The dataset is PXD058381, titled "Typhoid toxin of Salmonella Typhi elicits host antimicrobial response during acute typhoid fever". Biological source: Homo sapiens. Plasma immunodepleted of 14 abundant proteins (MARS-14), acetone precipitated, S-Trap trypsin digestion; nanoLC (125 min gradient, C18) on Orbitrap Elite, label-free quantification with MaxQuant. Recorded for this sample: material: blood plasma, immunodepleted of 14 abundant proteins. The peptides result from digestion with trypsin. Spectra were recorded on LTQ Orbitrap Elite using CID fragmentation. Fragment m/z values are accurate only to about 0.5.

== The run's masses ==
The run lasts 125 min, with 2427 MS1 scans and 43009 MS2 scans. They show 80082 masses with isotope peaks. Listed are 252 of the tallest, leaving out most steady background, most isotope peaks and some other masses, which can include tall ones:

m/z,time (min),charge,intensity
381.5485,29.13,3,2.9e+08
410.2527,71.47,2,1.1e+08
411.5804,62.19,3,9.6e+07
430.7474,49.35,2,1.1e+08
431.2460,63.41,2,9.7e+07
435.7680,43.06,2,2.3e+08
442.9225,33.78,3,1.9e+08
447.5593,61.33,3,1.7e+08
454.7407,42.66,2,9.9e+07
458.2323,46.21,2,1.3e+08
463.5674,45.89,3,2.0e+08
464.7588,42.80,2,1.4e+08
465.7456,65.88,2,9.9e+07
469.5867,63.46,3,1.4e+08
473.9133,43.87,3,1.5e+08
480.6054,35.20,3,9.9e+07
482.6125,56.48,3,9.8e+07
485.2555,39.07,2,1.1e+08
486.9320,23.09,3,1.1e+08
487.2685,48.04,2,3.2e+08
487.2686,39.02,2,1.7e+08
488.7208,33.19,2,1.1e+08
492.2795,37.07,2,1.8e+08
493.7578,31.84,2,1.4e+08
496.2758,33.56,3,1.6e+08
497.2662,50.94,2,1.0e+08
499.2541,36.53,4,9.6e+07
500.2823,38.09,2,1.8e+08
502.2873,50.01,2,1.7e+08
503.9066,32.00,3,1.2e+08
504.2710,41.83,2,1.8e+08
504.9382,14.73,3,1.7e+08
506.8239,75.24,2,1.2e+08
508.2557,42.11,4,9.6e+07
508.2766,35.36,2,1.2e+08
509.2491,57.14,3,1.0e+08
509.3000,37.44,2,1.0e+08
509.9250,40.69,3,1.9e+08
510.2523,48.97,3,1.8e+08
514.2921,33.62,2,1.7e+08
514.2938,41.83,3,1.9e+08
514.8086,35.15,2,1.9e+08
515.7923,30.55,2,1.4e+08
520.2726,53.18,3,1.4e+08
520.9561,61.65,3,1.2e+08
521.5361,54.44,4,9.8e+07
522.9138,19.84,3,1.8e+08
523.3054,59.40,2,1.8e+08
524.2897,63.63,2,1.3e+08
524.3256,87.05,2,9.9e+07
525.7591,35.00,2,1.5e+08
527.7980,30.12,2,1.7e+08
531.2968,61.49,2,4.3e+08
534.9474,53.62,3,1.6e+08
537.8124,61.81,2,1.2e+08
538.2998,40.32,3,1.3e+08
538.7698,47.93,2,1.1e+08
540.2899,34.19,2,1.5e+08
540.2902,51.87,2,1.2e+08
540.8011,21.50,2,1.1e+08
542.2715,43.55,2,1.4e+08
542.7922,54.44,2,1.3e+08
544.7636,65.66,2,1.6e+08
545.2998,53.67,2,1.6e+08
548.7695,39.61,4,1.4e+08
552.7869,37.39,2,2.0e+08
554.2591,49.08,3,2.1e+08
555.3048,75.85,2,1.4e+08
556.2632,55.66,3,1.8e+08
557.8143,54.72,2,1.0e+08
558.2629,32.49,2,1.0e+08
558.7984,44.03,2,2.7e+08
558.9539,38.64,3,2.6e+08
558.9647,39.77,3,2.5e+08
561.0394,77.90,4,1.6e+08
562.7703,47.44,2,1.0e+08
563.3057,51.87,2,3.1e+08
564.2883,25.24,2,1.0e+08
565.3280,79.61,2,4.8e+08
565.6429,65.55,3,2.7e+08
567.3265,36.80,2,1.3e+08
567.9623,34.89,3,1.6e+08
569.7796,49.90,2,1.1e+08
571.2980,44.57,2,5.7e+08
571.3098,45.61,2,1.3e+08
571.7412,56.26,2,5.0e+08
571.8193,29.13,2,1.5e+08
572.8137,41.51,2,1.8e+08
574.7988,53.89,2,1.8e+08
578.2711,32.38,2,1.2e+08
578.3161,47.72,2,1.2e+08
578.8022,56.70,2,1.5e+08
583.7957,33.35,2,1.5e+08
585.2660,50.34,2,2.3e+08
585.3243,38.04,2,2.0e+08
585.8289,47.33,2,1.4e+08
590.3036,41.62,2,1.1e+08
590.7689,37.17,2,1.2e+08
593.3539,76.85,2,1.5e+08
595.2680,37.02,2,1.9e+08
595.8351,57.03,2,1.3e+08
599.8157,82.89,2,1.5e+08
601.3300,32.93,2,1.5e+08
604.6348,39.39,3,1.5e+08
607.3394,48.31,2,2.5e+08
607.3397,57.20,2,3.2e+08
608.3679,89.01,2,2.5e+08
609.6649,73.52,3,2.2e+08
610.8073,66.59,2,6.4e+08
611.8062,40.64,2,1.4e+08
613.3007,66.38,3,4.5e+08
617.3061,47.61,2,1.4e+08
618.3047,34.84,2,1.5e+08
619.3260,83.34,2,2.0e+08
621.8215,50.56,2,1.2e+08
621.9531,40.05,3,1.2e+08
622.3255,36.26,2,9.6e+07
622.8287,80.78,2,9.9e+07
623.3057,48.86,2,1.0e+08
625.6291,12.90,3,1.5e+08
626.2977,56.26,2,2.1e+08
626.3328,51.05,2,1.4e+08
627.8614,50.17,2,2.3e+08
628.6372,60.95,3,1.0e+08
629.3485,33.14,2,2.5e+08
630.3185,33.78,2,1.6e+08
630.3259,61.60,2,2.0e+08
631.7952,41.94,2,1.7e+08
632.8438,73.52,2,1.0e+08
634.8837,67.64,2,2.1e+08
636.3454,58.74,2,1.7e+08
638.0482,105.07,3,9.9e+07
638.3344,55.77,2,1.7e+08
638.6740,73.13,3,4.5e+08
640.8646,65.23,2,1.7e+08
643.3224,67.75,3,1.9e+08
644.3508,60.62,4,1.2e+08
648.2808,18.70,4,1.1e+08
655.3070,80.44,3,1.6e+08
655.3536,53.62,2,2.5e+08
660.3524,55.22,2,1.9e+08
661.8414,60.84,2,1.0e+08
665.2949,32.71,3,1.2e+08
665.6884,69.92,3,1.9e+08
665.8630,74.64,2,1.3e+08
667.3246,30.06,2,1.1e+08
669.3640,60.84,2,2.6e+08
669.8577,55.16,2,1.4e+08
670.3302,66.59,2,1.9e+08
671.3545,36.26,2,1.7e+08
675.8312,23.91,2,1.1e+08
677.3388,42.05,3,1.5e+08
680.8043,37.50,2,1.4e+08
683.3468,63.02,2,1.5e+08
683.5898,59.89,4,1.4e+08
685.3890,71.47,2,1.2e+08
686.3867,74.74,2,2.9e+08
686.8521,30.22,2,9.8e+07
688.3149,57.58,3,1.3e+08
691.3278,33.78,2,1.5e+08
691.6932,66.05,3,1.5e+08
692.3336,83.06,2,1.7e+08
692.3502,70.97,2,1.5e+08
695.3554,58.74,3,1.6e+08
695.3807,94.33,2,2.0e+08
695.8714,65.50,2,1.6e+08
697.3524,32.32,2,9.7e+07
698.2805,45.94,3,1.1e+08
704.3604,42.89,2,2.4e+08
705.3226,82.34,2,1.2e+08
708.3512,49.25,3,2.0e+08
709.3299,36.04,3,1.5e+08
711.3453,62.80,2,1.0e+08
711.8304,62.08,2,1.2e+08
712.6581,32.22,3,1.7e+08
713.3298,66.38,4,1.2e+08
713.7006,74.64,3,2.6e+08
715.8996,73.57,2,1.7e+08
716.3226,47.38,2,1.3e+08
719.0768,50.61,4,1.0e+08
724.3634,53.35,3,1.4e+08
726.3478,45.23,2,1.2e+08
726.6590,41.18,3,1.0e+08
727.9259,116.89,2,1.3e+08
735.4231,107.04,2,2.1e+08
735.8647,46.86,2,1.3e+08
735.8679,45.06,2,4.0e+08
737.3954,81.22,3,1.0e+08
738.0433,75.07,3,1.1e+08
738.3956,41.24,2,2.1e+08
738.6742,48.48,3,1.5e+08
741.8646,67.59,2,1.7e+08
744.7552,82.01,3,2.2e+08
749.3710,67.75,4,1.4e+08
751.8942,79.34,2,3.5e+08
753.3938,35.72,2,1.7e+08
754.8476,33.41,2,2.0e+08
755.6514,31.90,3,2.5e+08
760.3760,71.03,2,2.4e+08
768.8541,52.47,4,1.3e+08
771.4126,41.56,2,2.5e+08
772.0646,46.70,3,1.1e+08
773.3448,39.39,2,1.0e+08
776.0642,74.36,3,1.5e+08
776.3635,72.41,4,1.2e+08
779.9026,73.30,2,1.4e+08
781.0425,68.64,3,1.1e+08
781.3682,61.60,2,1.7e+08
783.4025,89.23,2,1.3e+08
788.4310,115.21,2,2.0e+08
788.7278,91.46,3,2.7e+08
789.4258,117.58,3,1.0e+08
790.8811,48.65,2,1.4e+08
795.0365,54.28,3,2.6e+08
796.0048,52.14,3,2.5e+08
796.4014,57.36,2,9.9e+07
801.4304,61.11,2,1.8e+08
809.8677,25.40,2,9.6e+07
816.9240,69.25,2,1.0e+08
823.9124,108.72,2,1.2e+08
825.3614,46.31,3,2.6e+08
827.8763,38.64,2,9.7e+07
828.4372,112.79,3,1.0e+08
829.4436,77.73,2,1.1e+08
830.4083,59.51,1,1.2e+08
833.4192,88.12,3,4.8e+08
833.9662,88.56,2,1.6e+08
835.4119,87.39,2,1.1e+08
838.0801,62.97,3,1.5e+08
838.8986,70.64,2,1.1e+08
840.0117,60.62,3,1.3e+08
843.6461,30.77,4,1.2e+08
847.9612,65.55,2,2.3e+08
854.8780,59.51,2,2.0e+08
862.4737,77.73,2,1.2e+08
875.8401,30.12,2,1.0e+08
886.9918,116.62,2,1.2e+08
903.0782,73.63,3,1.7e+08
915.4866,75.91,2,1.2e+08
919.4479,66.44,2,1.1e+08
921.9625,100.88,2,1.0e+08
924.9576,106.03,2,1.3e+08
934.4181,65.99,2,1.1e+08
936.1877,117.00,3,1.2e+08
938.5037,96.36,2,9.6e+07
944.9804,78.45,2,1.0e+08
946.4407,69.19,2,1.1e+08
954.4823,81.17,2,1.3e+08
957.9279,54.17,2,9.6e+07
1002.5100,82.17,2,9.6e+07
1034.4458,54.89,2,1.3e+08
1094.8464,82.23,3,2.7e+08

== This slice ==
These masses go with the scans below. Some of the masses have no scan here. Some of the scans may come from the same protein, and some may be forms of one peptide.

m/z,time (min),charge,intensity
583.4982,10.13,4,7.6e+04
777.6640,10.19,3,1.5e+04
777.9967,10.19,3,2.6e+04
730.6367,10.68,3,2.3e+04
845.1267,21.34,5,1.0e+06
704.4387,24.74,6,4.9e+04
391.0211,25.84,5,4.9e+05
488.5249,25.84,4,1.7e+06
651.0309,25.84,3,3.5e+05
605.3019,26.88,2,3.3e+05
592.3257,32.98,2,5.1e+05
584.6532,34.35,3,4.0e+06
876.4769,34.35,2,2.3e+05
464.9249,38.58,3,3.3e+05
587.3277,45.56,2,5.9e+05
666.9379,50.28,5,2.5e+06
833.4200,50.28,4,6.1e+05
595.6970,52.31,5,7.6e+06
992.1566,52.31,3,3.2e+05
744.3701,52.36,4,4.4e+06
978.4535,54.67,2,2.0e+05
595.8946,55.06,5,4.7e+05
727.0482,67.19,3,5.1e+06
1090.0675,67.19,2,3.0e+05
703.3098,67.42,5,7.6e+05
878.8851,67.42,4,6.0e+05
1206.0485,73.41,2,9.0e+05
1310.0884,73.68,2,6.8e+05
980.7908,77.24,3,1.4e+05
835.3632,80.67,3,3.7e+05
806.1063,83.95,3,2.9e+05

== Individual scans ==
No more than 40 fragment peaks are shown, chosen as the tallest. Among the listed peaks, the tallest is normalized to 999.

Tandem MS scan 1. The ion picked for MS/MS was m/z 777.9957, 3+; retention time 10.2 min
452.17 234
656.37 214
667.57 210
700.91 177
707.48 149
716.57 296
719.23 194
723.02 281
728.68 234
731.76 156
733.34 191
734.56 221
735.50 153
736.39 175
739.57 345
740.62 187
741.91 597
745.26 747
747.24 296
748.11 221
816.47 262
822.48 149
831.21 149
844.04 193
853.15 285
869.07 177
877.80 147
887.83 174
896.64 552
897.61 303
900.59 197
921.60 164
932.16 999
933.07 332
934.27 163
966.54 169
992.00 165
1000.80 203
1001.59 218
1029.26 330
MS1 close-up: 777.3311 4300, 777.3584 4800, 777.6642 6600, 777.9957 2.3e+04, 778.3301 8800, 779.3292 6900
Candidates, best first: {"C(+57.02)NGHASLC(+57.02)NTNTGKC(+57.02)FC(+57.02)TTK with an M+1 precursor": "high"}
Identified fragments:
452.17 234 b(4)-NH3
656.37 214 y(5)
667.57 210 y(17) 3+
700.91 177 ?
707.48 149 ?
716.57 296 y(12) 2+
719.23 194 ?
723.02 281 ?
728.68 234 ?
731.76 156 ?
733.34 191 ?
734.56 221 ?
735.50 153 ?
736.39 175 ?
739.57 345 ?
740.62 187 ?
741.91 597 ?
745.26 747 ?
747.24 296 ?
748.11 221 ?
816.47 262 y(6)
822.48 149 ?
831.21 149 ?
844.04 193 ?
853.15 285 y(14) 2+
869.07 177 ?
877.80 147 ?
887.83 174 ?
896.64 552 y(15) 2+
897.61 303 ?
900.59 197 b(8)
921.60 164 ?
932.16 999 y(16) 2+
933.07 332 ?
934.27 163 ?
966.54 169 ?
992.00 165 ?
1000.80 203 y(17) 2+
1001.59 218 y(8)
1029.26 330 y(18) 2+

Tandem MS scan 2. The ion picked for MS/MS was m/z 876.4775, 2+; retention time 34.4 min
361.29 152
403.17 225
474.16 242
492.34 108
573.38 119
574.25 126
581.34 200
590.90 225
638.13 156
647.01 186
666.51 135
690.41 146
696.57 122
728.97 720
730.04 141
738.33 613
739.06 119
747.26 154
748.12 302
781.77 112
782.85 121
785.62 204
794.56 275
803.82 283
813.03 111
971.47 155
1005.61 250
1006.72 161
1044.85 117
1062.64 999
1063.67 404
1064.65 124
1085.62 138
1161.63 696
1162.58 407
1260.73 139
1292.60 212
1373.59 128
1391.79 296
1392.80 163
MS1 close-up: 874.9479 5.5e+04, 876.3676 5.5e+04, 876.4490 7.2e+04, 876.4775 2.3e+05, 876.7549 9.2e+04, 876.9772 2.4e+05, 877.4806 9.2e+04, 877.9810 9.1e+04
Candidates, best first: {"EQYAVVGHSAHIVTLK": "very high"}
Identified fragments:
361.29 152 y(3)
403.17 225 b(3)-H2O
474.16 242 b(4)-H2O
492.34 108 b(4)
573.38 119 y(5)
574.25 126 b(5)-NH3
581.34 200 y(11) 2+ or b(11)-H2O 2+
590.90 225 ?
638.13 156 ?
647.01 186 b(12) 2+
666.51 135 y(13) 2+
690.41 146 b(6)
696.57 122 b(13) 2+
728.97 720 ?
730.04 141 ?
738.33 613 ?
739.06 119 y(14)-H2O 2+
747.26 154 b(7)
748.12 302 y(14) 2+
781.77 112 ?
782.85 121 ?
785.62 204 ?
794.56 275 ?
803.82 283 ?
813.03 111 ?
971.47 155 b(9)
1005.61 250 y(9)
1006.72 161 y(9) 13C
1044.85 117 ?
1062.64 999 y(10)
1063.67 404 y(10) 13C
1064.65 124 ?
1085.62 138 ?
1161.63 696 y(11)
1162.58 407 y(11) 13C
1260.73 139 y(12)
1292.60 212 b(12)
1373.59 128 ?
1391.79 296 b(13)
1392.80 163 b(13) 13C

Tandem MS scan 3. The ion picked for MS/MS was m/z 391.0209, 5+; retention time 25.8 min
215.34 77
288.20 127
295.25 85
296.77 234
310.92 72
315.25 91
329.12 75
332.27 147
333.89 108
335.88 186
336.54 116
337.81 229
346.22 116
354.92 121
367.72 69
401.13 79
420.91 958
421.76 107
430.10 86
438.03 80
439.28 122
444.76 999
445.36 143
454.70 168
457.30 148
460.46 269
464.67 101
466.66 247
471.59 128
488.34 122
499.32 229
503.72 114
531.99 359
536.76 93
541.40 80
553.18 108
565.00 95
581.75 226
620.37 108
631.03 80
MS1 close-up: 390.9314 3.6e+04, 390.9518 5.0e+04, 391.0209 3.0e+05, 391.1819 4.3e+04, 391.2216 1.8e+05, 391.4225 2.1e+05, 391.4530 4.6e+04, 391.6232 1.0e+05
Candidates, best first: {"AKEQYAVVGHSAHIVTLK": "very high"}
Identified fragments:
215.34 77 ?
288.20 127 ?
295.25 85 ?
296.77 234 ?
310.92 72 b(5) 2+
315.25 91 ?
329.12 75 b(3)
332.27 147 ?
333.89 108 ?
335.88 186 ?
336.54 116 ?
337.81 229 ?
346.22 116 b(6) 2+
354.92 121 ?
367.72 69 ?
401.13 79 ?
420.91 958 y(12) 3+
421.76 107 ?
430.10 86 ?
438.03 80 ?
439.28 122 ?
444.76 999 y(13) 3+
445.36 143 b(8) 2+
454.70 168 ?
457.30 148 b(4)
460.46 269 y(4) or b(13) 3+
464.67 101 ?
466.66 247 ?
471.59 128 ?
488.34 122 ?
499.32 229 ?
503.72 114 ?
531.99 359 y(10) 2+
536.76 93 ?
541.40 80 ?
553.18 108 ?
565.00 95 ?
581.75 226 ?
620.37 108 b(5)
631.03 80 y(12) 2+

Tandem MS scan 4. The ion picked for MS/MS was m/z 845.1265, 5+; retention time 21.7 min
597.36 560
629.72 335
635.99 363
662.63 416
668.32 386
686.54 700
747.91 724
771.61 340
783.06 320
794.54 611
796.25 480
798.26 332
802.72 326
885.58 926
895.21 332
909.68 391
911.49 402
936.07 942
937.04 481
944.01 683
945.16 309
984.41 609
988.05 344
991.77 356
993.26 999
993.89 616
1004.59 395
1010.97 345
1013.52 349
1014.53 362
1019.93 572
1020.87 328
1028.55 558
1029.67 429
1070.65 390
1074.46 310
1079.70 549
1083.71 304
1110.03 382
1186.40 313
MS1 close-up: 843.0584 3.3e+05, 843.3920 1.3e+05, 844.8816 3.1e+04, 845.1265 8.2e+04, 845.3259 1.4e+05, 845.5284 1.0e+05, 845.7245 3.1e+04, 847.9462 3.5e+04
Candidates, best first: {"TLDHDRC(+57.02)DQHTDC(+57.02)YSC(+57.02)TANTNDC(+57.02)HWC(+57.02)NDHC(+57.02)VPR with an M+1 precursor": "moderate"}
Identified fragments:
597.36 560 ?
629.72 335 ?
635.99 363 ?
662.63 416 ?
668.32 386 y(5)
686.54 700 ?
747.91 724 b(12) 2+
771.61 340 ?
783.06 320 ?
794.54 611 ?
796.25 480 ?
798.26 332 ?
802.72 326 ?
885.58 926 ?
895.21 332 ?
909.68 391 ?
911.49 402 ?
936.07 942 ?
937.04 481 ?
944.01 683 ?
945.16 309 ?
984.41 609 ?
988.05 344 ?
991.77 356 ?
993.26 999 ?
993.89 616 ?
1004.59 395 ?
1010.97 345 ?
1013.52 349 b(8)
1014.53 362 ?
1019.93 572 ?
1020.87 328 ?
1028.55 558 y(16) 2+
1029.67 429 ?
1070.65 390 ?
1074.46 310 ?
1079.70 549 ?
1083.71 304 b(17) 2+
1110.03 382 ?
1186.40 313 ?

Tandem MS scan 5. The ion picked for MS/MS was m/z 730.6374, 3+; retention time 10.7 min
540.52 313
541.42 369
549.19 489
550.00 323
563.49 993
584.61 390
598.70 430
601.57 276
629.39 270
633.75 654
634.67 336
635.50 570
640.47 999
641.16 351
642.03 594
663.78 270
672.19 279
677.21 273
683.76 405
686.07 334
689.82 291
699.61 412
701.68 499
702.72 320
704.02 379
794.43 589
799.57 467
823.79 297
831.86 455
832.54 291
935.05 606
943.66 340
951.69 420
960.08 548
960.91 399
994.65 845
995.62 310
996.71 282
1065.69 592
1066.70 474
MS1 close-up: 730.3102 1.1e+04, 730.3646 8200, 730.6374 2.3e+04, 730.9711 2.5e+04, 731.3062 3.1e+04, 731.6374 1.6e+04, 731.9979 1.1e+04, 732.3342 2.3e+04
Candidates, best first: {"C(+57.02)Q(-17.03)PC(+57.02)KC(+57.02)NGHASLC(+57.02)NTNTGK": "low", "C(+57.02)QPC(+57.02)KC(+57.02)N(-17.03)GHASLC(+57.02)NTNTGK": "very low"}
Too few site-determining ions to place the modification firmly.
Identified fragments (first sequence):
540.52 313 ?
541.42 369 ?
549.19 489 ?
550.00 323 ?
563.49 993 b(9) 2+
584.61 390 ?
598.70 430 ?
601.57 276 ?
629.39 270 a(5) or b(16) 3+
633.75 654 ?
634.67 336 ?
635.50 570 ?
640.47 999 ?
641.16 351 ?
642.03 594 ?
663.78 270 ?
672.19 279 ?
677.21 273 ?
683.76 405 ?
686.07 334 ?
689.82 291 b(12)-H2O 2+
699.61 412 ?
701.68 499 ?
702.72 320 ?
704.02 379 ?
794.43 589 y(7)
799.57 467 ?
823.79 297 ?
831.86 455 y(15) 2+
832.54 291 ?
935.05 606 ?
943.66 340 b(16) 2+
951.69 420 ?
960.08 548 y(17) 2+
960.91 399 ?
994.65 845 y(9)
995.62 310 y(9) 13C
996.71 282 ?
1065.69 592 y(10)
1066.70 474 y(10) 13C

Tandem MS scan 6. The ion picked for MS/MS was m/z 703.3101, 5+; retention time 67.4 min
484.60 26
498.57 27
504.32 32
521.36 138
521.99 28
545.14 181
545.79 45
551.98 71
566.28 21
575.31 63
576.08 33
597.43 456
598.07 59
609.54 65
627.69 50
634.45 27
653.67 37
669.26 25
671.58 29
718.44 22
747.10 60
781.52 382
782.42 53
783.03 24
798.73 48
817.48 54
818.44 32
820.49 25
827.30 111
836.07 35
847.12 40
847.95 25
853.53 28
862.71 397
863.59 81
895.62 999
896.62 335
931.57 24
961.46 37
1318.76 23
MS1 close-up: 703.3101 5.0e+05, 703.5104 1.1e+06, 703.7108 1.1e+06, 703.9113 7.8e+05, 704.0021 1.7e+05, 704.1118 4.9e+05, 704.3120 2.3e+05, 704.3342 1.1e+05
Candidates, best first: {"GNEALVHHMEVFQC(+57.02)APEMDSVPHFSGPC(+57.02)DSK": "high"}
Identified fragments:
484.60 26 ?
498.57 27 ?
504.32 32 ?
521.36 138 ?
521.99 28 ?
545.14 181 ?
545.79 45 ?
551.98 71 ?
566.28 21 ?
575.31 63 ?
576.08 33 ?
597.43 456 y(16) 3+
598.07 59 ?
609.54 65 ?
627.69 50 ?
634.45 27 ?
653.67 37 ?
669.26 25 ?
671.58 29 ?
718.44 22 ?
747.10 60 b(13) 2+
781.52 382 ?
782.42 53 ?
783.03 24 ?
798.73 48 ?
817.48 54 ?
818.44 32 ?
820.49 25 ?
827.30 111 b(22) 3+ or b(14) 2+
836.07 35 ?
847.12 40 y(15) 2+
847.95 25 ?
853.53 28 ?
862.71 397 b(15) 2+
863.59 81 ?
895.62 999 y(16) 2+
896.62 335 ?
931.57 24 ?
961.46 37 ?
1318.76 23 ?

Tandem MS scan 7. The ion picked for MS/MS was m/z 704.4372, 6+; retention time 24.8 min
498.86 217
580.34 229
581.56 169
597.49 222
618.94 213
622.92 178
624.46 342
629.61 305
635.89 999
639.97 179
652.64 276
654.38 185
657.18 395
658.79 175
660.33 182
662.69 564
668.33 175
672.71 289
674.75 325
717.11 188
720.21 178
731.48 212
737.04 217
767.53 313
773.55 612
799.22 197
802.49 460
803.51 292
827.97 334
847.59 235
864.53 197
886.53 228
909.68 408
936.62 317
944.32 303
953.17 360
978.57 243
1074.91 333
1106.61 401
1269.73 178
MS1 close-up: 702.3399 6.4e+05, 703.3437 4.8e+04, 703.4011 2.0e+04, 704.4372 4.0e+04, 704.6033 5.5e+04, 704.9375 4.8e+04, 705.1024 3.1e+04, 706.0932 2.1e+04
Candidates, best first: {"TLDHDRC(+57.02)DQHTDC(+57.02)YSC(+57.02)TANTNDC(+57.02)HWC(+57.02)N(+0.98)DHC(+57.02)VPR": "very low", "TLDHDRC(+57.02)DQHTDC(+57.02)YSC(+57.02)TANTN(+0.98)DC(+57.02)HWC(+57.02)NDHC(+57.02)VPR": "very low", "TLDHDRC(+57.02)DQHTDC(+57.02)YSC(+57.02)TAN(+0.98)TNDC(+57.02)HWC(+57.02)NDHC(+57.02)VPR": "very low", "TLDHDRC(+57.02)DQ(+0.98)HTDC(+57.02)YSC(+57.02)TANTNDC(+57.02)HWC(+57.02)NDHC(+57.02)VPR": "very low"}
Too few site-determining ions to place the modification firmly.
Identified fragments (first sequence):
498.86 217 ?
580.34 229 ?
581.56 169 ?
597.49 222 ?
618.94 213 ?
622.92 178 y(9) 2+
624.46 342 ?
629.61 305 ?
635.89 999 ?
639.97 179 b(10) 2+
652.64 276 ?
654.38 185 ?
657.18 395 ?
658.79 175 ?
660.33 182 ?
662.69 564 ?
668.33 175 y(5)
672.71 289 ?
674.75 325 ?
717.11 188 ?
720.21 178 y(17) 3+ or b(6)-H2O
731.48 212 ?
737.04 217 ?
767.53 313 ?
773.55 612 y(18) 3+
799.22 197 ?
802.49 460 y(19) 3+
803.51 292 ?
827.97 334 b(13) 2+
847.59 235 ?
864.53 197 ?
886.53 228 ?
909.68 408 b(14) 2+
936.62 317 y(14) 2+
944.32 303 ?
953.17 360 b(15) 2+
978.57 243 ?
1074.91 333 ?
1106.61 401 ?
1269.73 178 ?

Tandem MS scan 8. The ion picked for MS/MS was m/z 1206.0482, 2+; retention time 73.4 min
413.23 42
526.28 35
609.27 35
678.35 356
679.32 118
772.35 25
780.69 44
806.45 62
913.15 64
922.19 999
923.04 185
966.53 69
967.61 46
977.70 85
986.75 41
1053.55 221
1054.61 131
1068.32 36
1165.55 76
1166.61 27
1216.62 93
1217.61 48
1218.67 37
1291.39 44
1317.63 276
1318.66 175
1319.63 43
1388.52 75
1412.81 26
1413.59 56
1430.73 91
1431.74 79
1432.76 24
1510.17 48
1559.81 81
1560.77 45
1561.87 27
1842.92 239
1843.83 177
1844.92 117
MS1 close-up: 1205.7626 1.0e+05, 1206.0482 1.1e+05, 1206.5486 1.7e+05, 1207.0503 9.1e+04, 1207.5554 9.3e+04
Candidates, best first: {"(+27.99)-TFYEPGEEITYSC(+57.02)KPGYVSR": "moderate"}
Identified fragments:
413.23 42 ?
526.28 35 ?
609.27 35 ?
678.35 356 y(6)
679.32 118 y(6) 13C
772.35 25 ?
780.69 44 y(13) 2+
806.45 62 y(7)
913.15 64 y(16)-H2O 2+
922.19 999 y(16) 2+
923.04 185 ?
966.53 69 y(8)
967.61 46 y(8) 13C
977.70 85 y(17)-H2O 2+
986.75 41 y(17) 2+
1053.55 221 y(9)
1054.61 131 y(9) 13C
1068.32 36 y(18) 2+
1165.55 76 ?
1166.61 27 ?
1216.62 93 y(10)
1217.61 48 y(10) 13C
1218.67 37 ?
1291.39 44 ?
1317.63 276 y(11)
1318.66 175 y(11) 13C
1319.63 43 ?
1388.52 75 ?
1412.81 26 y(12)-H2O
1413.59 56 ?
1430.73 91 y(12)
1431.74 79 y(12) 13C
1432.76 24 ?
1510.17 48 ?
1559.81 81 y(13)
1560.77 45 y(13) 13C
1561.87 27 ?
1842.92 239 y(16)
1843.83 177 y(16) 13C
1844.92 117 ?

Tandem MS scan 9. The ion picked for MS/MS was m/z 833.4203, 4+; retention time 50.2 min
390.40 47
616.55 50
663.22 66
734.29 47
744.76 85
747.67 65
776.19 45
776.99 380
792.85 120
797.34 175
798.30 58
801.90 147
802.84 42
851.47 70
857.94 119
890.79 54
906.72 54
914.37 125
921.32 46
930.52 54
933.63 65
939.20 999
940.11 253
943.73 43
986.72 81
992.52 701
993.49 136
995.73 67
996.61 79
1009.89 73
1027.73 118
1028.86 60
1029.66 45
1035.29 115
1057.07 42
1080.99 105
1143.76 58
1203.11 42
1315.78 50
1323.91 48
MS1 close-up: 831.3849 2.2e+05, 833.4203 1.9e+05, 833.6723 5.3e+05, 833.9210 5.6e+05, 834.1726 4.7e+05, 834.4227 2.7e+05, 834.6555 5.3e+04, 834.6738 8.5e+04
Candidates, best first: {"EVKC(+57.02)PFPSRPDNGFVNYPAKPTLYYKDK": "high"}
Identified fragments:
390.40 47 y(3)
616.55 50 y(15) 3+
663.22 66 ?
734.29 47 ?
744.76 85 ?
747.67 65 ?
776.19 45 ?
776.99 380 ?
792.85 120 ?
797.34 175 ?
798.30 58 ?
801.90 147 ?
802.84 42 ?
851.47 70 ?
857.94 119 ?
890.79 54 ?
906.72 54 y(23) 3+
914.37 125 b(16)-H2O 2+ or b(16)-NH3 2+
921.32 46 ?
930.52 54 y(7)
933.63 65 ?
939.20 999 y(24) 3+
940.11 253 ?
943.73 43 ?
986.72 81 ?
992.52 701 y(25) 3+
993.49 136 ?
995.73 67 ?
996.61 79 ?
1009.89 73 ?
1027.73 118 y(8)
1028.86 60 y(8) 13C
1029.66 45 ?
1035.29 115 y(26) 3+
1057.07 42 ?
1080.99 105 ?
1143.76 58 ?
1203.11 42 ?
1315.78 50 ?
1323.91 48 y(11)

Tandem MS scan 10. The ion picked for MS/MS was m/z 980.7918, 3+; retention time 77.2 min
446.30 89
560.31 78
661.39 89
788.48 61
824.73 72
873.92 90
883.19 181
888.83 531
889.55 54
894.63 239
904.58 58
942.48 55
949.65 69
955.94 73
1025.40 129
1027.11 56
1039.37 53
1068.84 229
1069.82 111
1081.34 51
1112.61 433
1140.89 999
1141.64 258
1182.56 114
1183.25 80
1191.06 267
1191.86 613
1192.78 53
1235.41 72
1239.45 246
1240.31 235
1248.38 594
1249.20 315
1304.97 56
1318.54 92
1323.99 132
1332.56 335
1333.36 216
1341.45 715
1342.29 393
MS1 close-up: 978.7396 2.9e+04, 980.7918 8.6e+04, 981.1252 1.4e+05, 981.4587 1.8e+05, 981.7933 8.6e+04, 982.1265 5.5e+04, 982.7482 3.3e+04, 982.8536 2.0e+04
Candidates, best first: {"C(+57.02)VWNTGSSQC(+57.02)ISWALATDEQEEKLK": "high"}
Identified fragments:
446.30 89 b(3)
560.31 78 b(4)
661.39 89 b(5)
788.48 61 ?
824.73 72 y(14) 2+
873.92 90 ?
883.19 181 ?
888.83 531 ?
889.55 54 ?
894.63 239 y(23) 3+
904.58 58 ?
942.48 55 ?
949.65 69 ?
955.94 73 ?
1025.40 129 y(17) 2+
1027.11 56 ?
1039.37 53 ?
1068.84 229 y(18) 2+
1069.82 111 ?
1081.34 51 ?
1112.61 433 ?
1140.89 999 y(20) 2+
1141.64 258 ?
1182.56 114 y(21)-H2O 2+ or y(21)-NH3 2+
1183.25 80 ?
1191.06 267 y(21) 2+
1191.86 613 ?
1192.78 53 ?
1235.41 72 ?
1239.45 246 y(22)-H2O 2+
1240.31 235 ?
1248.38 594 y(22) 2+
1249.20 315 ?
1304.97 56 ?
1318.54 92 ?
1323.99 132 ?
1332.56 335 ?
1333.36 216 ?
1341.45 715 y(23) 2+ or b(23) 2+
1342.29 393 ?

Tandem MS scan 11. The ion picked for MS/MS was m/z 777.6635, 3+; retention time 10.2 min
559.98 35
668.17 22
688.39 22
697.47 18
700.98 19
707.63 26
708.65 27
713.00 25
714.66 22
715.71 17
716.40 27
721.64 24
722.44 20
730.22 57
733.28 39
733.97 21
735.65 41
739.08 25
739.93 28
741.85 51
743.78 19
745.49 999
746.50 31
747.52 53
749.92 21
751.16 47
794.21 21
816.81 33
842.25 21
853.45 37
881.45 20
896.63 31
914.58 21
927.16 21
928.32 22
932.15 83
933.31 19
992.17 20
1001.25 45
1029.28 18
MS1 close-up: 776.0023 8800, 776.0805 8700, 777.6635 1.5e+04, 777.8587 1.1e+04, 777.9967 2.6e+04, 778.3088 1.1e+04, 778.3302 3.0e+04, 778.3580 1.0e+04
Candidates, best first: {"C(+57.02)NGHASLC(+57.02)NTNTGKC(+57.02)FC(+57.02)TTK": "high"}
Identified fragments:
559.98 35 ?
668.17 22 ?
688.39 22 ?
697.47 18 ?
700.98 19 ?
707.63 26 ?
708.65 27 ?
713.00 25 ?
714.66 22 ?
715.71 17 ?
716.40 27 ?
721.64 24 ?
722.44 20 ?
730.22 57 ?
733.28 39 ?
733.97 21 ?
735.65 41 ?
739.08 25 ?
739.93 28 ?
741.85 51 ?
743.78 19 ?
745.49 999 ?
746.50 31 ?
747.52 53 ?
749.92 21 ?
751.16 47 ?
794.21 21 ?
816.81 33 ?
842.25 21 ?
853.45 37 ?
881.45 20 ?
896.63 31 ?
914.58 21 ?
927.16 21 ?
928.32 22 ?
932.15 83 y(16) 2+
933.31 19 ?
992.17 20 ?
1001.25 45 y(8)
1029.28 18 ?

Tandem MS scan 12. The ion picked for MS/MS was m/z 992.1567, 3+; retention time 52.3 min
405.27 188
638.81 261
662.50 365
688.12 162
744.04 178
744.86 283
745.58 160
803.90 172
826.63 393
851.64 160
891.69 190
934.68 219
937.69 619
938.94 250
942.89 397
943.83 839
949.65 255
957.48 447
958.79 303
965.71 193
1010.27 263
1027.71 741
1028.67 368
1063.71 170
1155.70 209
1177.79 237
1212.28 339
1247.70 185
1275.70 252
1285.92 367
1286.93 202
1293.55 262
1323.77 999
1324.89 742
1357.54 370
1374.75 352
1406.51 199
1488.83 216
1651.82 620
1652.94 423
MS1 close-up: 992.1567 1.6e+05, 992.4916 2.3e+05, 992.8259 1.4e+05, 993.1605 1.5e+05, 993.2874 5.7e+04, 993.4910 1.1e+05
Compared with scan 9, this peptide measures about 356.20 Da lighter. Recurring here: that scan's y(8), y(11) and y(24) 3+.
Candidates, best first: {"C(+57.02)PFPSRPDNGFVNYPAKPTLYYKDK": "high"}
Identified fragments:
405.27 188 b(3)
638.81 261 ?
662.50 365 y(11) 2+
688.12 162 b(12) 2+
744.04 178 y(12) 2+
744.86 283 b(13) 2+
745.58 160 ?
803.90 172 ?
826.63 393 b(14) 2+
851.64 160 ?
891.69 190 ?
934.68 219 ?
937.69 619 ?
938.94 250 y(24) 3+
942.89 397 ?
943.83 839 ?
949.65 255 ?
957.48 447 b(8)
958.79 303 ?
965.71 193 b(17)-H2O 2+
1010.27 263 ?
1027.71 741 y(8)
1028.67 368 y(8) 13C
1063.71 170 ?
1155.70 209 y(9)
1177.79 237 ?
1212.28 339 ?
1247.70 185 a(11)
1275.70 252 b(11)
1285.92 367 y(22) 2+
1286.93 202 ?
1293.55 262 b(22) 2+
1323.77 999 y(11)
1324.89 742 y(11) 13C
1357.54 370 b(23) 2+
1374.75 352 b(12)
1406.51 199 ?
1488.83 216 b(13)
1651.82 620 b(14)
1652.94 423 b(14) 13C

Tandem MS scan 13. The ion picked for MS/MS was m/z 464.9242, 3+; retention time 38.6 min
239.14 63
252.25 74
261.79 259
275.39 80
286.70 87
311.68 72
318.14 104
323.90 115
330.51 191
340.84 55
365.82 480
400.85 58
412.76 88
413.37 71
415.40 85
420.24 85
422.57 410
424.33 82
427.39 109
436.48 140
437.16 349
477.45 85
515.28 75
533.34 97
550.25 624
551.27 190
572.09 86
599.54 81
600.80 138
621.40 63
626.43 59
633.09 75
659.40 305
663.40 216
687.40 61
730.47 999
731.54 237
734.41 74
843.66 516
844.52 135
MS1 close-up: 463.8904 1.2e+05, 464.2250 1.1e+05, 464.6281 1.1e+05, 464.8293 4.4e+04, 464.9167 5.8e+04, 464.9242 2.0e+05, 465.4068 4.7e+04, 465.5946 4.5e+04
Candidates, best first: no confident match

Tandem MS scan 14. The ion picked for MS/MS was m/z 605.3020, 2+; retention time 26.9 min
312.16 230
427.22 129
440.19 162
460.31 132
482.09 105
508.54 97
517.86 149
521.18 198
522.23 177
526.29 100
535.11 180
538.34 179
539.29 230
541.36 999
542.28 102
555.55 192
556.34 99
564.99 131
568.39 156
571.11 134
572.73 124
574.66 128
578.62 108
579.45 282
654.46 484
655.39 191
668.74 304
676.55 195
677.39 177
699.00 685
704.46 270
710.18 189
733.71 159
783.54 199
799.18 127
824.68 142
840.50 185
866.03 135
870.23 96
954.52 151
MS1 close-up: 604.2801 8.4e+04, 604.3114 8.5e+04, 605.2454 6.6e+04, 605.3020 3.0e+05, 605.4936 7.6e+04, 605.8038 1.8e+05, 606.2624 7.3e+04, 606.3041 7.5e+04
Candidates, best first: {"(+27.99)-LNNGEITQHR": "high"}
Identified fragments:
312.16 230 y(2)
427.22 129 b(4)
440.19 162 y(3)
460.31 132 ?
482.09 105 ?
508.54 97 ?
517.86 149 ?
521.18 198 ?
522.23 177 ?
526.29 100 ?
535.11 180 ?
538.34 179 b(5)-H2O
539.29 230 b(5)-NH3
541.36 999 y(4)
542.28 102 y(4) 13C
555.55 192 ?
556.34 99 ?
564.99 131 ?
568.39 156 ?
571.11 134 ?
572.73 124 ?
574.66 128 ?
578.62 108 ?
579.45 282 ?
654.46 484 y(5)
655.39 191 y(5) 13C
668.74 304 ?
676.55 195 ?
677.39 177 ?
699.00 685 ?
704.46 270 ?
710.18 189 ?
733.71 159 ?
783.54 199 y(6)
799.18 127 ?
824.68 142 ?
840.50 185 y(7)
866.03 135 ?
870.23 96 ?
954.52 151 y(8)

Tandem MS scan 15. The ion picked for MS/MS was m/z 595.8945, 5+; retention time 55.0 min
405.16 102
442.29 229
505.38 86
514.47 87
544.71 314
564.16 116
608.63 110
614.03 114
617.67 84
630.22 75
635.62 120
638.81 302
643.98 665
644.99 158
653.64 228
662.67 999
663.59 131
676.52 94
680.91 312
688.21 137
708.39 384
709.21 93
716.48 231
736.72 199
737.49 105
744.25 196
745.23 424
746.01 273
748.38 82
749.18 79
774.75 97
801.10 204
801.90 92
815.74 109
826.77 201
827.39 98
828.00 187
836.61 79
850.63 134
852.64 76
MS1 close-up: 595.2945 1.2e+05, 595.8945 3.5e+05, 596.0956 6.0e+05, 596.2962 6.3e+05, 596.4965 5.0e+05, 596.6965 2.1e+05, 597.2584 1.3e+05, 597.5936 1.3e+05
Candidates, best first: {"C(+57.02)PFPSRPDN(+0.98)GFVNYPAKPTLYYKDK": "very low"}
Identified fragments:
405.16 102 b(3)
442.29 229 ?
505.38 86 ?
514.47 87 y(8) 2+
544.71 314 ?
564.16 116 ?
608.63 110 ?
614.03 114 y(10) 2+
617.67 84 ?
630.22 75 ?
635.62 120 ?
638.81 302 b(11) 2+
643.98 665 ?
644.99 158 ?
653.64 228 ?
662.67 999 y(11) 2+
663.59 131 ?
676.52 94 ?
680.91 312 ?
688.21 137 b(12) 2+
708.39 384 ?
709.21 93 ?
716.48 231 ?
736.72 199 ?
737.49 105 ?
744.25 196 y(12) 2+
745.23 424 b(6) or b(13) 2+
746.01 273 ?
748.38 82 ?
749.18 79 ?
774.75 97 ?
801.10 204 y(13) 2+
801.90 92 ?
815.74 109 ?
826.77 201 b(14) 2+
827.39 98 ?
828.00 187 ?
836.61 79 ?
850.63 134 y(14) 2+
852.64 76 ?

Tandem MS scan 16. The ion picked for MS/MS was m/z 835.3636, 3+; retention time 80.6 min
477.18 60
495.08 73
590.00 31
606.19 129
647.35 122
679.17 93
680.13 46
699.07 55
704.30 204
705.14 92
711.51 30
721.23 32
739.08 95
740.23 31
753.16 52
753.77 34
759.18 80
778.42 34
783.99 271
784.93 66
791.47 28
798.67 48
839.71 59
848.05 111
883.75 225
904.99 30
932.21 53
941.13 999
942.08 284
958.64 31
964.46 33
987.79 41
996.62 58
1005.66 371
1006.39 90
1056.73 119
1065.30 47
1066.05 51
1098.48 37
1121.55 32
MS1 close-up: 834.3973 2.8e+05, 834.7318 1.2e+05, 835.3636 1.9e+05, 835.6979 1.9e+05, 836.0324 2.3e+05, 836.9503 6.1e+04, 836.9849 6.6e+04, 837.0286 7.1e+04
Candidates, best first: {"C(+39.99)SYTEDAQC(+57.02)IDGTIEVPKC(+57.02)FK": "moderate"}
Identified fragments:
477.18 60 ?
495.08 73 b(4)
590.00 31 y(10) 2+
606.19 129 b(10) 2+ or b(5)-H2O
647.35 122 y(11) 2+
679.17 93 y(5)
680.13 46 y(5) 13C
699.07 55 ?
704.30 204 y(12) 2+ or y(18) 3+
705.14 92 ?
711.51 30 ?
721.23 32 ?
739.08 95 b(6)
740.23 31 b(6) 13C
753.16 52 ?
753.77 34 ?
759.18 80 ?
778.42 34 y(6)
783.99 271 y(13) 2+
784.93 66 ?
791.47 28 ?
798.67 48 ?
839.71 59 ?
848.05 111 y(14) 2+
883.75 225 y(15) 2+
904.99 30 ?
932.21 53 ?
941.13 999 y(16) 2+
942.08 284 ?
958.64 31 ?
964.46 33 ?
987.79 41 ?
996.62 58 ?
1005.66 371 y(17) 2+
1006.39 90 ?
1056.73 119 ?
1065.30 47 ?
1066.05 51 ?
1098.48 37 ?
1121.55 32 y(9)

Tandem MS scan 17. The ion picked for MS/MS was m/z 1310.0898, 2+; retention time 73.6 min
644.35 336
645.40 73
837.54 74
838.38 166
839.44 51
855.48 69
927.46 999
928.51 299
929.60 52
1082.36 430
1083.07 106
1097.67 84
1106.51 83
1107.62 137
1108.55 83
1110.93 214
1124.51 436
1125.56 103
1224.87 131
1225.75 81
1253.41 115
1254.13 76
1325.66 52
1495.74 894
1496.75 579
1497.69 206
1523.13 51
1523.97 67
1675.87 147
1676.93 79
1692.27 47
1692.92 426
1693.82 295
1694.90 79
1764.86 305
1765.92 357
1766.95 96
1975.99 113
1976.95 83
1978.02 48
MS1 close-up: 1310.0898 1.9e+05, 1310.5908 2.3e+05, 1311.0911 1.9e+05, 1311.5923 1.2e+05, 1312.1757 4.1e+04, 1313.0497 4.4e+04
Candidates, best first: {"NGPMGPPGM(+15.99)PGVPGPM(+31.99)GIPGEPGEEGR": "very low", "NGPMGPP(+15.99)GMPGVPGPM(+31.99)GIPGEPGEEGR": "very low"}
Too few site-determining ions to place the modification firmly.
Identified fragments (first sequence):
644.35 336 y(6)
645.40 73 y(6) 13C
837.54 74 b(9)-H2O
838.38 166 b(9)-NH3
839.44 51 b(9)-NH3 13C
855.48 69 b(9)
927.46 999 y(9)
928.51 299 y(9) 13C
929.60 52 ?
1082.36 430 y(22) 2+
1083.07 106 ?
1097.67 84 y(11)
1106.51 83 ?
1107.62 137 ?
1108.55 83 b(12)
1110.93 214 y(23) 2+
1124.51 436 ?
1125.56 103 ?
1224.87 131 y(25) 2+
1225.75 81 ?
1253.41 115 y(26) 2+
1254.13 76 ?
1325.66 52 ?
1495.74 894 ?
1496.75 579 ?
1497.69 206 ?
1523.13 51 ?
1523.97 67 ?
1675.87 147 b(18)-NH3
1676.93 79 b(18)-NH3 13C
1692.27 47 ?
1692.92 426 b(18)
1693.82 295 b(18) 13C
1694.90 79 ?
1764.86 305 y(18)
1765.92 357 y(18) 13C
1766.95 96 ?
1975.99 113 b(21)
1976.95 83 b(21) 13C
1978.02 48 ?

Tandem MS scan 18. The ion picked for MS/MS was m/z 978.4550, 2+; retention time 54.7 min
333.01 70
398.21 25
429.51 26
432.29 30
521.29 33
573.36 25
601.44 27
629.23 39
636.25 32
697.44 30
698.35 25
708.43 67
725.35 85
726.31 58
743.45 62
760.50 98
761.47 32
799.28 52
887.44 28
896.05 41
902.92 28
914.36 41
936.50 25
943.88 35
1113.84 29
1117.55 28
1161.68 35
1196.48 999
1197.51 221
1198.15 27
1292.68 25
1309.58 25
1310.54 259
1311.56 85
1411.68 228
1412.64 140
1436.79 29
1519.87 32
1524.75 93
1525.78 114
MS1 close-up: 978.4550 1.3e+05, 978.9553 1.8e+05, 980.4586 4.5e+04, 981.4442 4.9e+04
Candidates, best first: {"FNAVLTNPQGDYDTS(+27.99)TGK": "low", "FNAVLTNPQGDYDT(+27.99)STGK": "very low", "FNAVLTNPQGDYDTST(+27.99)GK": "very low"}
Too few site-determining ions to place the modification firmly.
Identified fragments (first sequence):
333.01 70 b(3)
398.21 25 ?
429.51 26 ?
432.29 30 b(4)
521.29 33 y(5)
573.36 25 ?
601.44 27 ?
629.23 39 b(6)-NH3
636.25 32 y(6)
697.44 30 ?
698.35 25 ?
708.43 67 ?
725.35 85 ?
726.31 58 ?
743.45 62 b(7)-NH3
760.50 98 b(7)
761.47 32 b(7) 13C
799.28 52 y(7)
887.44 28 ?
896.05 41 ?
902.92 28 ?
914.36 41 y(8)
936.50 25 ?
943.88 35 ?
1113.84 29 ?
1117.55 28 ?
1161.68 35 ?
1196.48 999 y(11)
1197.51 221 y(11) 13C
1198.15 27 ?
1292.68 25 ?
1309.58 25 ?
1310.54 259 y(12)
1311.56 85 y(12) 13C
1411.68 228 y(13)
1412.64 140 y(13) 13C
1436.79 29 ?
1519.87 32 ?
1524.75 93 y(14)
1525.78 114 ?

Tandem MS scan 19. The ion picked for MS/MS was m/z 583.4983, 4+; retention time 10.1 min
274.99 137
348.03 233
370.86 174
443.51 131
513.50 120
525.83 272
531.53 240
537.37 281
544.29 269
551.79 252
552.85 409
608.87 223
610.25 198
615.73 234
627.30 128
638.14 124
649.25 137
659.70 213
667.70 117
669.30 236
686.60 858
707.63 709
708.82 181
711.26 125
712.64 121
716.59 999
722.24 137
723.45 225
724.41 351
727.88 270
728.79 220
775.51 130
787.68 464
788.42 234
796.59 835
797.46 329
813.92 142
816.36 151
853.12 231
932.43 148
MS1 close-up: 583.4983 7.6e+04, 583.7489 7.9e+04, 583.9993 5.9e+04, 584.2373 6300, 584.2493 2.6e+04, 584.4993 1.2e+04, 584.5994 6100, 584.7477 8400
Candidates, best first: {"C(+57.02)NGHASLC(+57.02)NTNTGKC(+57.02)FC(+57.02)TTK": "very high"}
Identified fragments:
274.99 137 b(2)
348.03 233 ?
370.86 174 b(7) 2+
443.51 131 ?
513.50 120 ?
525.83 272 ?
531.53 240 y(13) 3+
537.37 281 ?
544.29 269 ?
551.79 252 y(9) 2+
552.85 409 ?
608.87 223 y(10) 2+
610.25 198 b(6)-NH3
615.73 234 b(11) 2+ or y(16)-H2O 3+
627.30 128 b(6)
638.14 124 ?
649.25 137 ?
659.70 213 y(11) 2+
667.70 117 ?
669.30 236 ?
686.60 858 y(18) 3+
707.63 709 ?
708.82 181 ?
711.26 125 ?
712.64 121 ?
716.59 999 y(12) 2+
722.24 137 b(7)-H2O
723.45 225 ?
724.41 351 y(19) 3+
727.88 270 ?
728.79 220 ?
775.51 130 ?
787.68 464 ?
788.42 234 ?
796.59 835 y(13) 2+
797.46 329 ?
813.92 142 ?
816.36 151 y(6)
853.12 231 y(14) 2+
932.43 148 ?

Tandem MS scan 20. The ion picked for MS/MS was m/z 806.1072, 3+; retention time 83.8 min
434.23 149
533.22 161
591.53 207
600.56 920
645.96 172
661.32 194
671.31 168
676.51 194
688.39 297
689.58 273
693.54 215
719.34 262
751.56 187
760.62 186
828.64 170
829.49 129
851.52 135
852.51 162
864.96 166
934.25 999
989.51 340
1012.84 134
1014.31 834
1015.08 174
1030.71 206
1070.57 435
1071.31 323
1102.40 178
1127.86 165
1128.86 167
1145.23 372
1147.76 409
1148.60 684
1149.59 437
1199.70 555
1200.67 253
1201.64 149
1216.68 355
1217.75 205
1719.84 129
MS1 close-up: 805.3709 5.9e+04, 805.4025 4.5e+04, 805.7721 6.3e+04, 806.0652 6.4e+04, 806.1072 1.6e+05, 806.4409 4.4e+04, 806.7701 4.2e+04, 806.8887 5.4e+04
Candidates, best first: {"KFIC(+57.02)PLTGLWPINTLKC(+57.02)TPR with an M+1 precursor": "very high"}
Identified fragments:
434.23 149 ?
533.22 161 y(4)
591.53 207 y(10)-H2O 2+
600.56 920 y(10) 2+
645.96 172 ?
661.32 194 y(5)
671.31 168 ?
676.51 194 y(17) 3+
688.39 297 ?
689.58 273 ?
693.54 215 y(11) 2+
719.34 262 ?
751.56 187 ?
760.62 186 ?
828.64 170 ?
829.49 129 ?
851.52 135 ?
852.51 162 ?
864.96 166 ?
934.25 999 y(16) 2+
989.51 340 y(8)
1012.84 134 ?
1014.31 834 y(17) 2+
1015.08 174 ?
1030.71 206 b(9)
1070.57 435 y(18) 2+
1071.31 323 ?
1102.40 178 ?
1127.86 165 ?
1128.86 167 ?
1145.23 372 ?
1147.76 409 ?
1148.60 684 ?
1149.59 437 ?
1199.70 555 y(10)
1200.67 253 y(10) 13C
1201.64 149 ?
1216.68 355 b(10)
1217.75 205 b(10) 13C
1719.84 129 ?

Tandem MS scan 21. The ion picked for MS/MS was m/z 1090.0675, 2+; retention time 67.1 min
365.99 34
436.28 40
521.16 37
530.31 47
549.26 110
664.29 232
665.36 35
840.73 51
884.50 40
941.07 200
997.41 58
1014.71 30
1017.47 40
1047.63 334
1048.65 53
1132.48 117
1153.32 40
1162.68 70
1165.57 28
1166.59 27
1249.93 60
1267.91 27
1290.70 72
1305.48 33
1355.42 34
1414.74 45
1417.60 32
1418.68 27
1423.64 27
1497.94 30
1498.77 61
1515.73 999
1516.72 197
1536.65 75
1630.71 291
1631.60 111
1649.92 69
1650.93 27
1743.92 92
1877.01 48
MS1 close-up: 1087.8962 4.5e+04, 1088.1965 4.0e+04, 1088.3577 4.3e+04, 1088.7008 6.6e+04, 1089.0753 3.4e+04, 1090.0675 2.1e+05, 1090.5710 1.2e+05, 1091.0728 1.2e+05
Candidates, best first: {"GQIHLDPQQDYQLLQVQR": "very high"}
Identified fragments:
365.99 34 ?
436.28 40 b(4)
521.16 37 a(5)
530.31 47 y(4)
549.26 110 b(5)
664.29 232 b(6)
665.36 35 b(6) 13C
840.73 51 ?
884.50 40 y(7)
941.07 200 y(15) 2+
997.41 58 y(16) 2+
1014.71 30 ?
1017.47 40 b(9)
1047.63 334 y(8)
1048.65 53 y(8) 13C
1132.48 117 b(10)
1153.32 40 ?
1162.68 70 y(9)
1165.57 28 ?
1166.59 27 ?
1249.93 60 ?
1267.91 27 ?
1290.70 72 y(10)
1305.48 33 ?
1355.42 34 ?
1414.74 45 ?
1417.60 32 ?
1418.68 27 ?
1423.64 27 b(12)
1497.94 30 ?
1498.77 61 y(12)-NH3
1515.73 999 y(12)
1516.72 197 y(12) 13C
1536.65 75 b(13)
1630.71 291 y(13)
1631.60 111 y(13) 13C
1649.92 69 b(14)
1650.93 27 b(14) 13C
1743.92 92 y(14)
1877.01 48 b(16)

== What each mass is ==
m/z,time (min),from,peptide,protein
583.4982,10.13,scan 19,C(+57.02)NGHASLC(+57.02)NTNTGKC(+57.02)FC(+57.02)TTK,ATRN
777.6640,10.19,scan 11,C(+57.02)NGHASLC(+57.02)NTNTGKC(+57.02)FC(+57.02)TTK,ATRN
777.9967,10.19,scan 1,C(+57.02)NGHASLC(+57.02)NTNTGKC(+57.02)FC(+57.02)TTK with an M+1 precursor,ATRN
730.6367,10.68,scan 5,C(+57.02)Q(-17.03)PC(+57.02)KC(+57.02)NGHASLC(+57.02)NTNTGK (only a guess),"ATRN, if the peptide is right"
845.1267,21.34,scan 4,TLDHDRC(+57.02)DQHTDC(+57.02)YSC(+57.02)TANTNDC(+57.02)HWC(+57.02)NDHC(+57.02)VPR with an M+1 precursor (uncertain),"ATRN, if the peptide is right"
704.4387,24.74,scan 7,TLDHDRC(+57.02)DQHTDC(+57.02)YSC(+57.02)TANTNDC(+57.02)HWC(+57.02)N(+0.98)DHC(+57.02)VPR (only a guess),"ATRN, if the peptide is right"
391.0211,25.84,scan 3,AKEQYAVVGHSAHIVTLK,ATRN
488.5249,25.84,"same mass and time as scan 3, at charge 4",AKEQYAVVGHSAHIVTLK,ATRN
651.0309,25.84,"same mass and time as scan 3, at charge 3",AKEQYAVVGHSAHIVTLK,ATRN
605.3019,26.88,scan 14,(+27.99)-LNNGEITQHR,C4BPA
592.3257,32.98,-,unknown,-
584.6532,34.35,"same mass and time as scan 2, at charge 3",EQYAVVGHSAHIVTLK,ATRN
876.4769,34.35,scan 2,EQYAVVGHSAHIVTLK,ATRN
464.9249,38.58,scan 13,unknown,-
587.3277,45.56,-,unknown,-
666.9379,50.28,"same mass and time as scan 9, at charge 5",EVKC(+57.02)PFPSRPDNGFVNYPAKPTLYYKDK,APOH
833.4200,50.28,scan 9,EVKC(+57.02)PFPSRPDNGFVNYPAKPTLYYKDK,APOH
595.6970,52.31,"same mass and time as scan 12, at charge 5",C(+57.02)PFPSRPDNGFVNYPAKPTLYYKDK,APOH
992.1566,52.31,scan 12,C(+57.02)PFPSRPDNGFVNYPAKPTLYYKDK,APOH
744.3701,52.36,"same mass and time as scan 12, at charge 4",C(+57.02)PFPSRPDNGFVNYPAKPTLYYKDK,APOH
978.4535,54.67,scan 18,FNAVLTNPQGDYDTS(+27.99)TGK (site uncertain),C1QC
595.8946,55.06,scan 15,C(+57.02)PFPSRPDN(+0.98)GFVNYPAKPTLYYKDK (only a guess),"APOH, if the peptide is right"
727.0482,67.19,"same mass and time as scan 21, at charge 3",GQIHLDPQQDYQLLQVQR,DBH
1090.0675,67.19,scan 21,GQIHLDPQQDYQLLQVQR,DBH
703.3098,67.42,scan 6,GNEALVHHMEVFQC(+57.02)APEMDSVPHFSGPC(+57.02)DSK,DBH
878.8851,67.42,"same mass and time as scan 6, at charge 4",GNEALVHHMEVFQC(+57.02)APEMDSVPHFSGPC(+57.02)DSK,DBH
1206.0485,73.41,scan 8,(+27.99)-TFYEPGEEITYSC(+57.02)KPGYVSR (uncertain),"APOH, if the peptide is right"
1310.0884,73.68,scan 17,NGPMGPPGM(+15.99)PGVPGPM(+31.99)GIPGEPGEEGR (only a guess),"C1QC, if the peptide is right"
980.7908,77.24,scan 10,C(+57.02)VWNTGSSQC(+57.02)ISWALATDEQEEKLK,ATRN
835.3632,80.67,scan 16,C(+39.99)SYTEDAQC(+57.02)IDGTIEVPKC(+57.02)FK (uncertain),"APOH, if the peptide is right"
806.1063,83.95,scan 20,KFIC(+57.02)PLTGLWPINTLKC(+57.02)TPR with an M+1 precursor,APOH

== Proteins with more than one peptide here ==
- Scans 1, 2, 3, 10, 11 and 19: 4 peptides of Attractin (ATRN, O75882). These scans cover residues 438-455, 666-690 and 1111-1130 of its 1429 residues. Scans 4, 5 and 7 may belong here too.
- Scans 6 and 21: 2 peptides of Dopamine beta-hydroxylase (DBH, P09172). These scans cover residues 121-138 and 256-286 of its 617 residues.
- Scans 9, 12 and 20: 3 peptides of Beta-2-glycoprotein 1 (APOH, P02749). These scans cover residues 63-82 and 202-229 of its 345 residues. Scans 8, 15 and 16 may belong here too.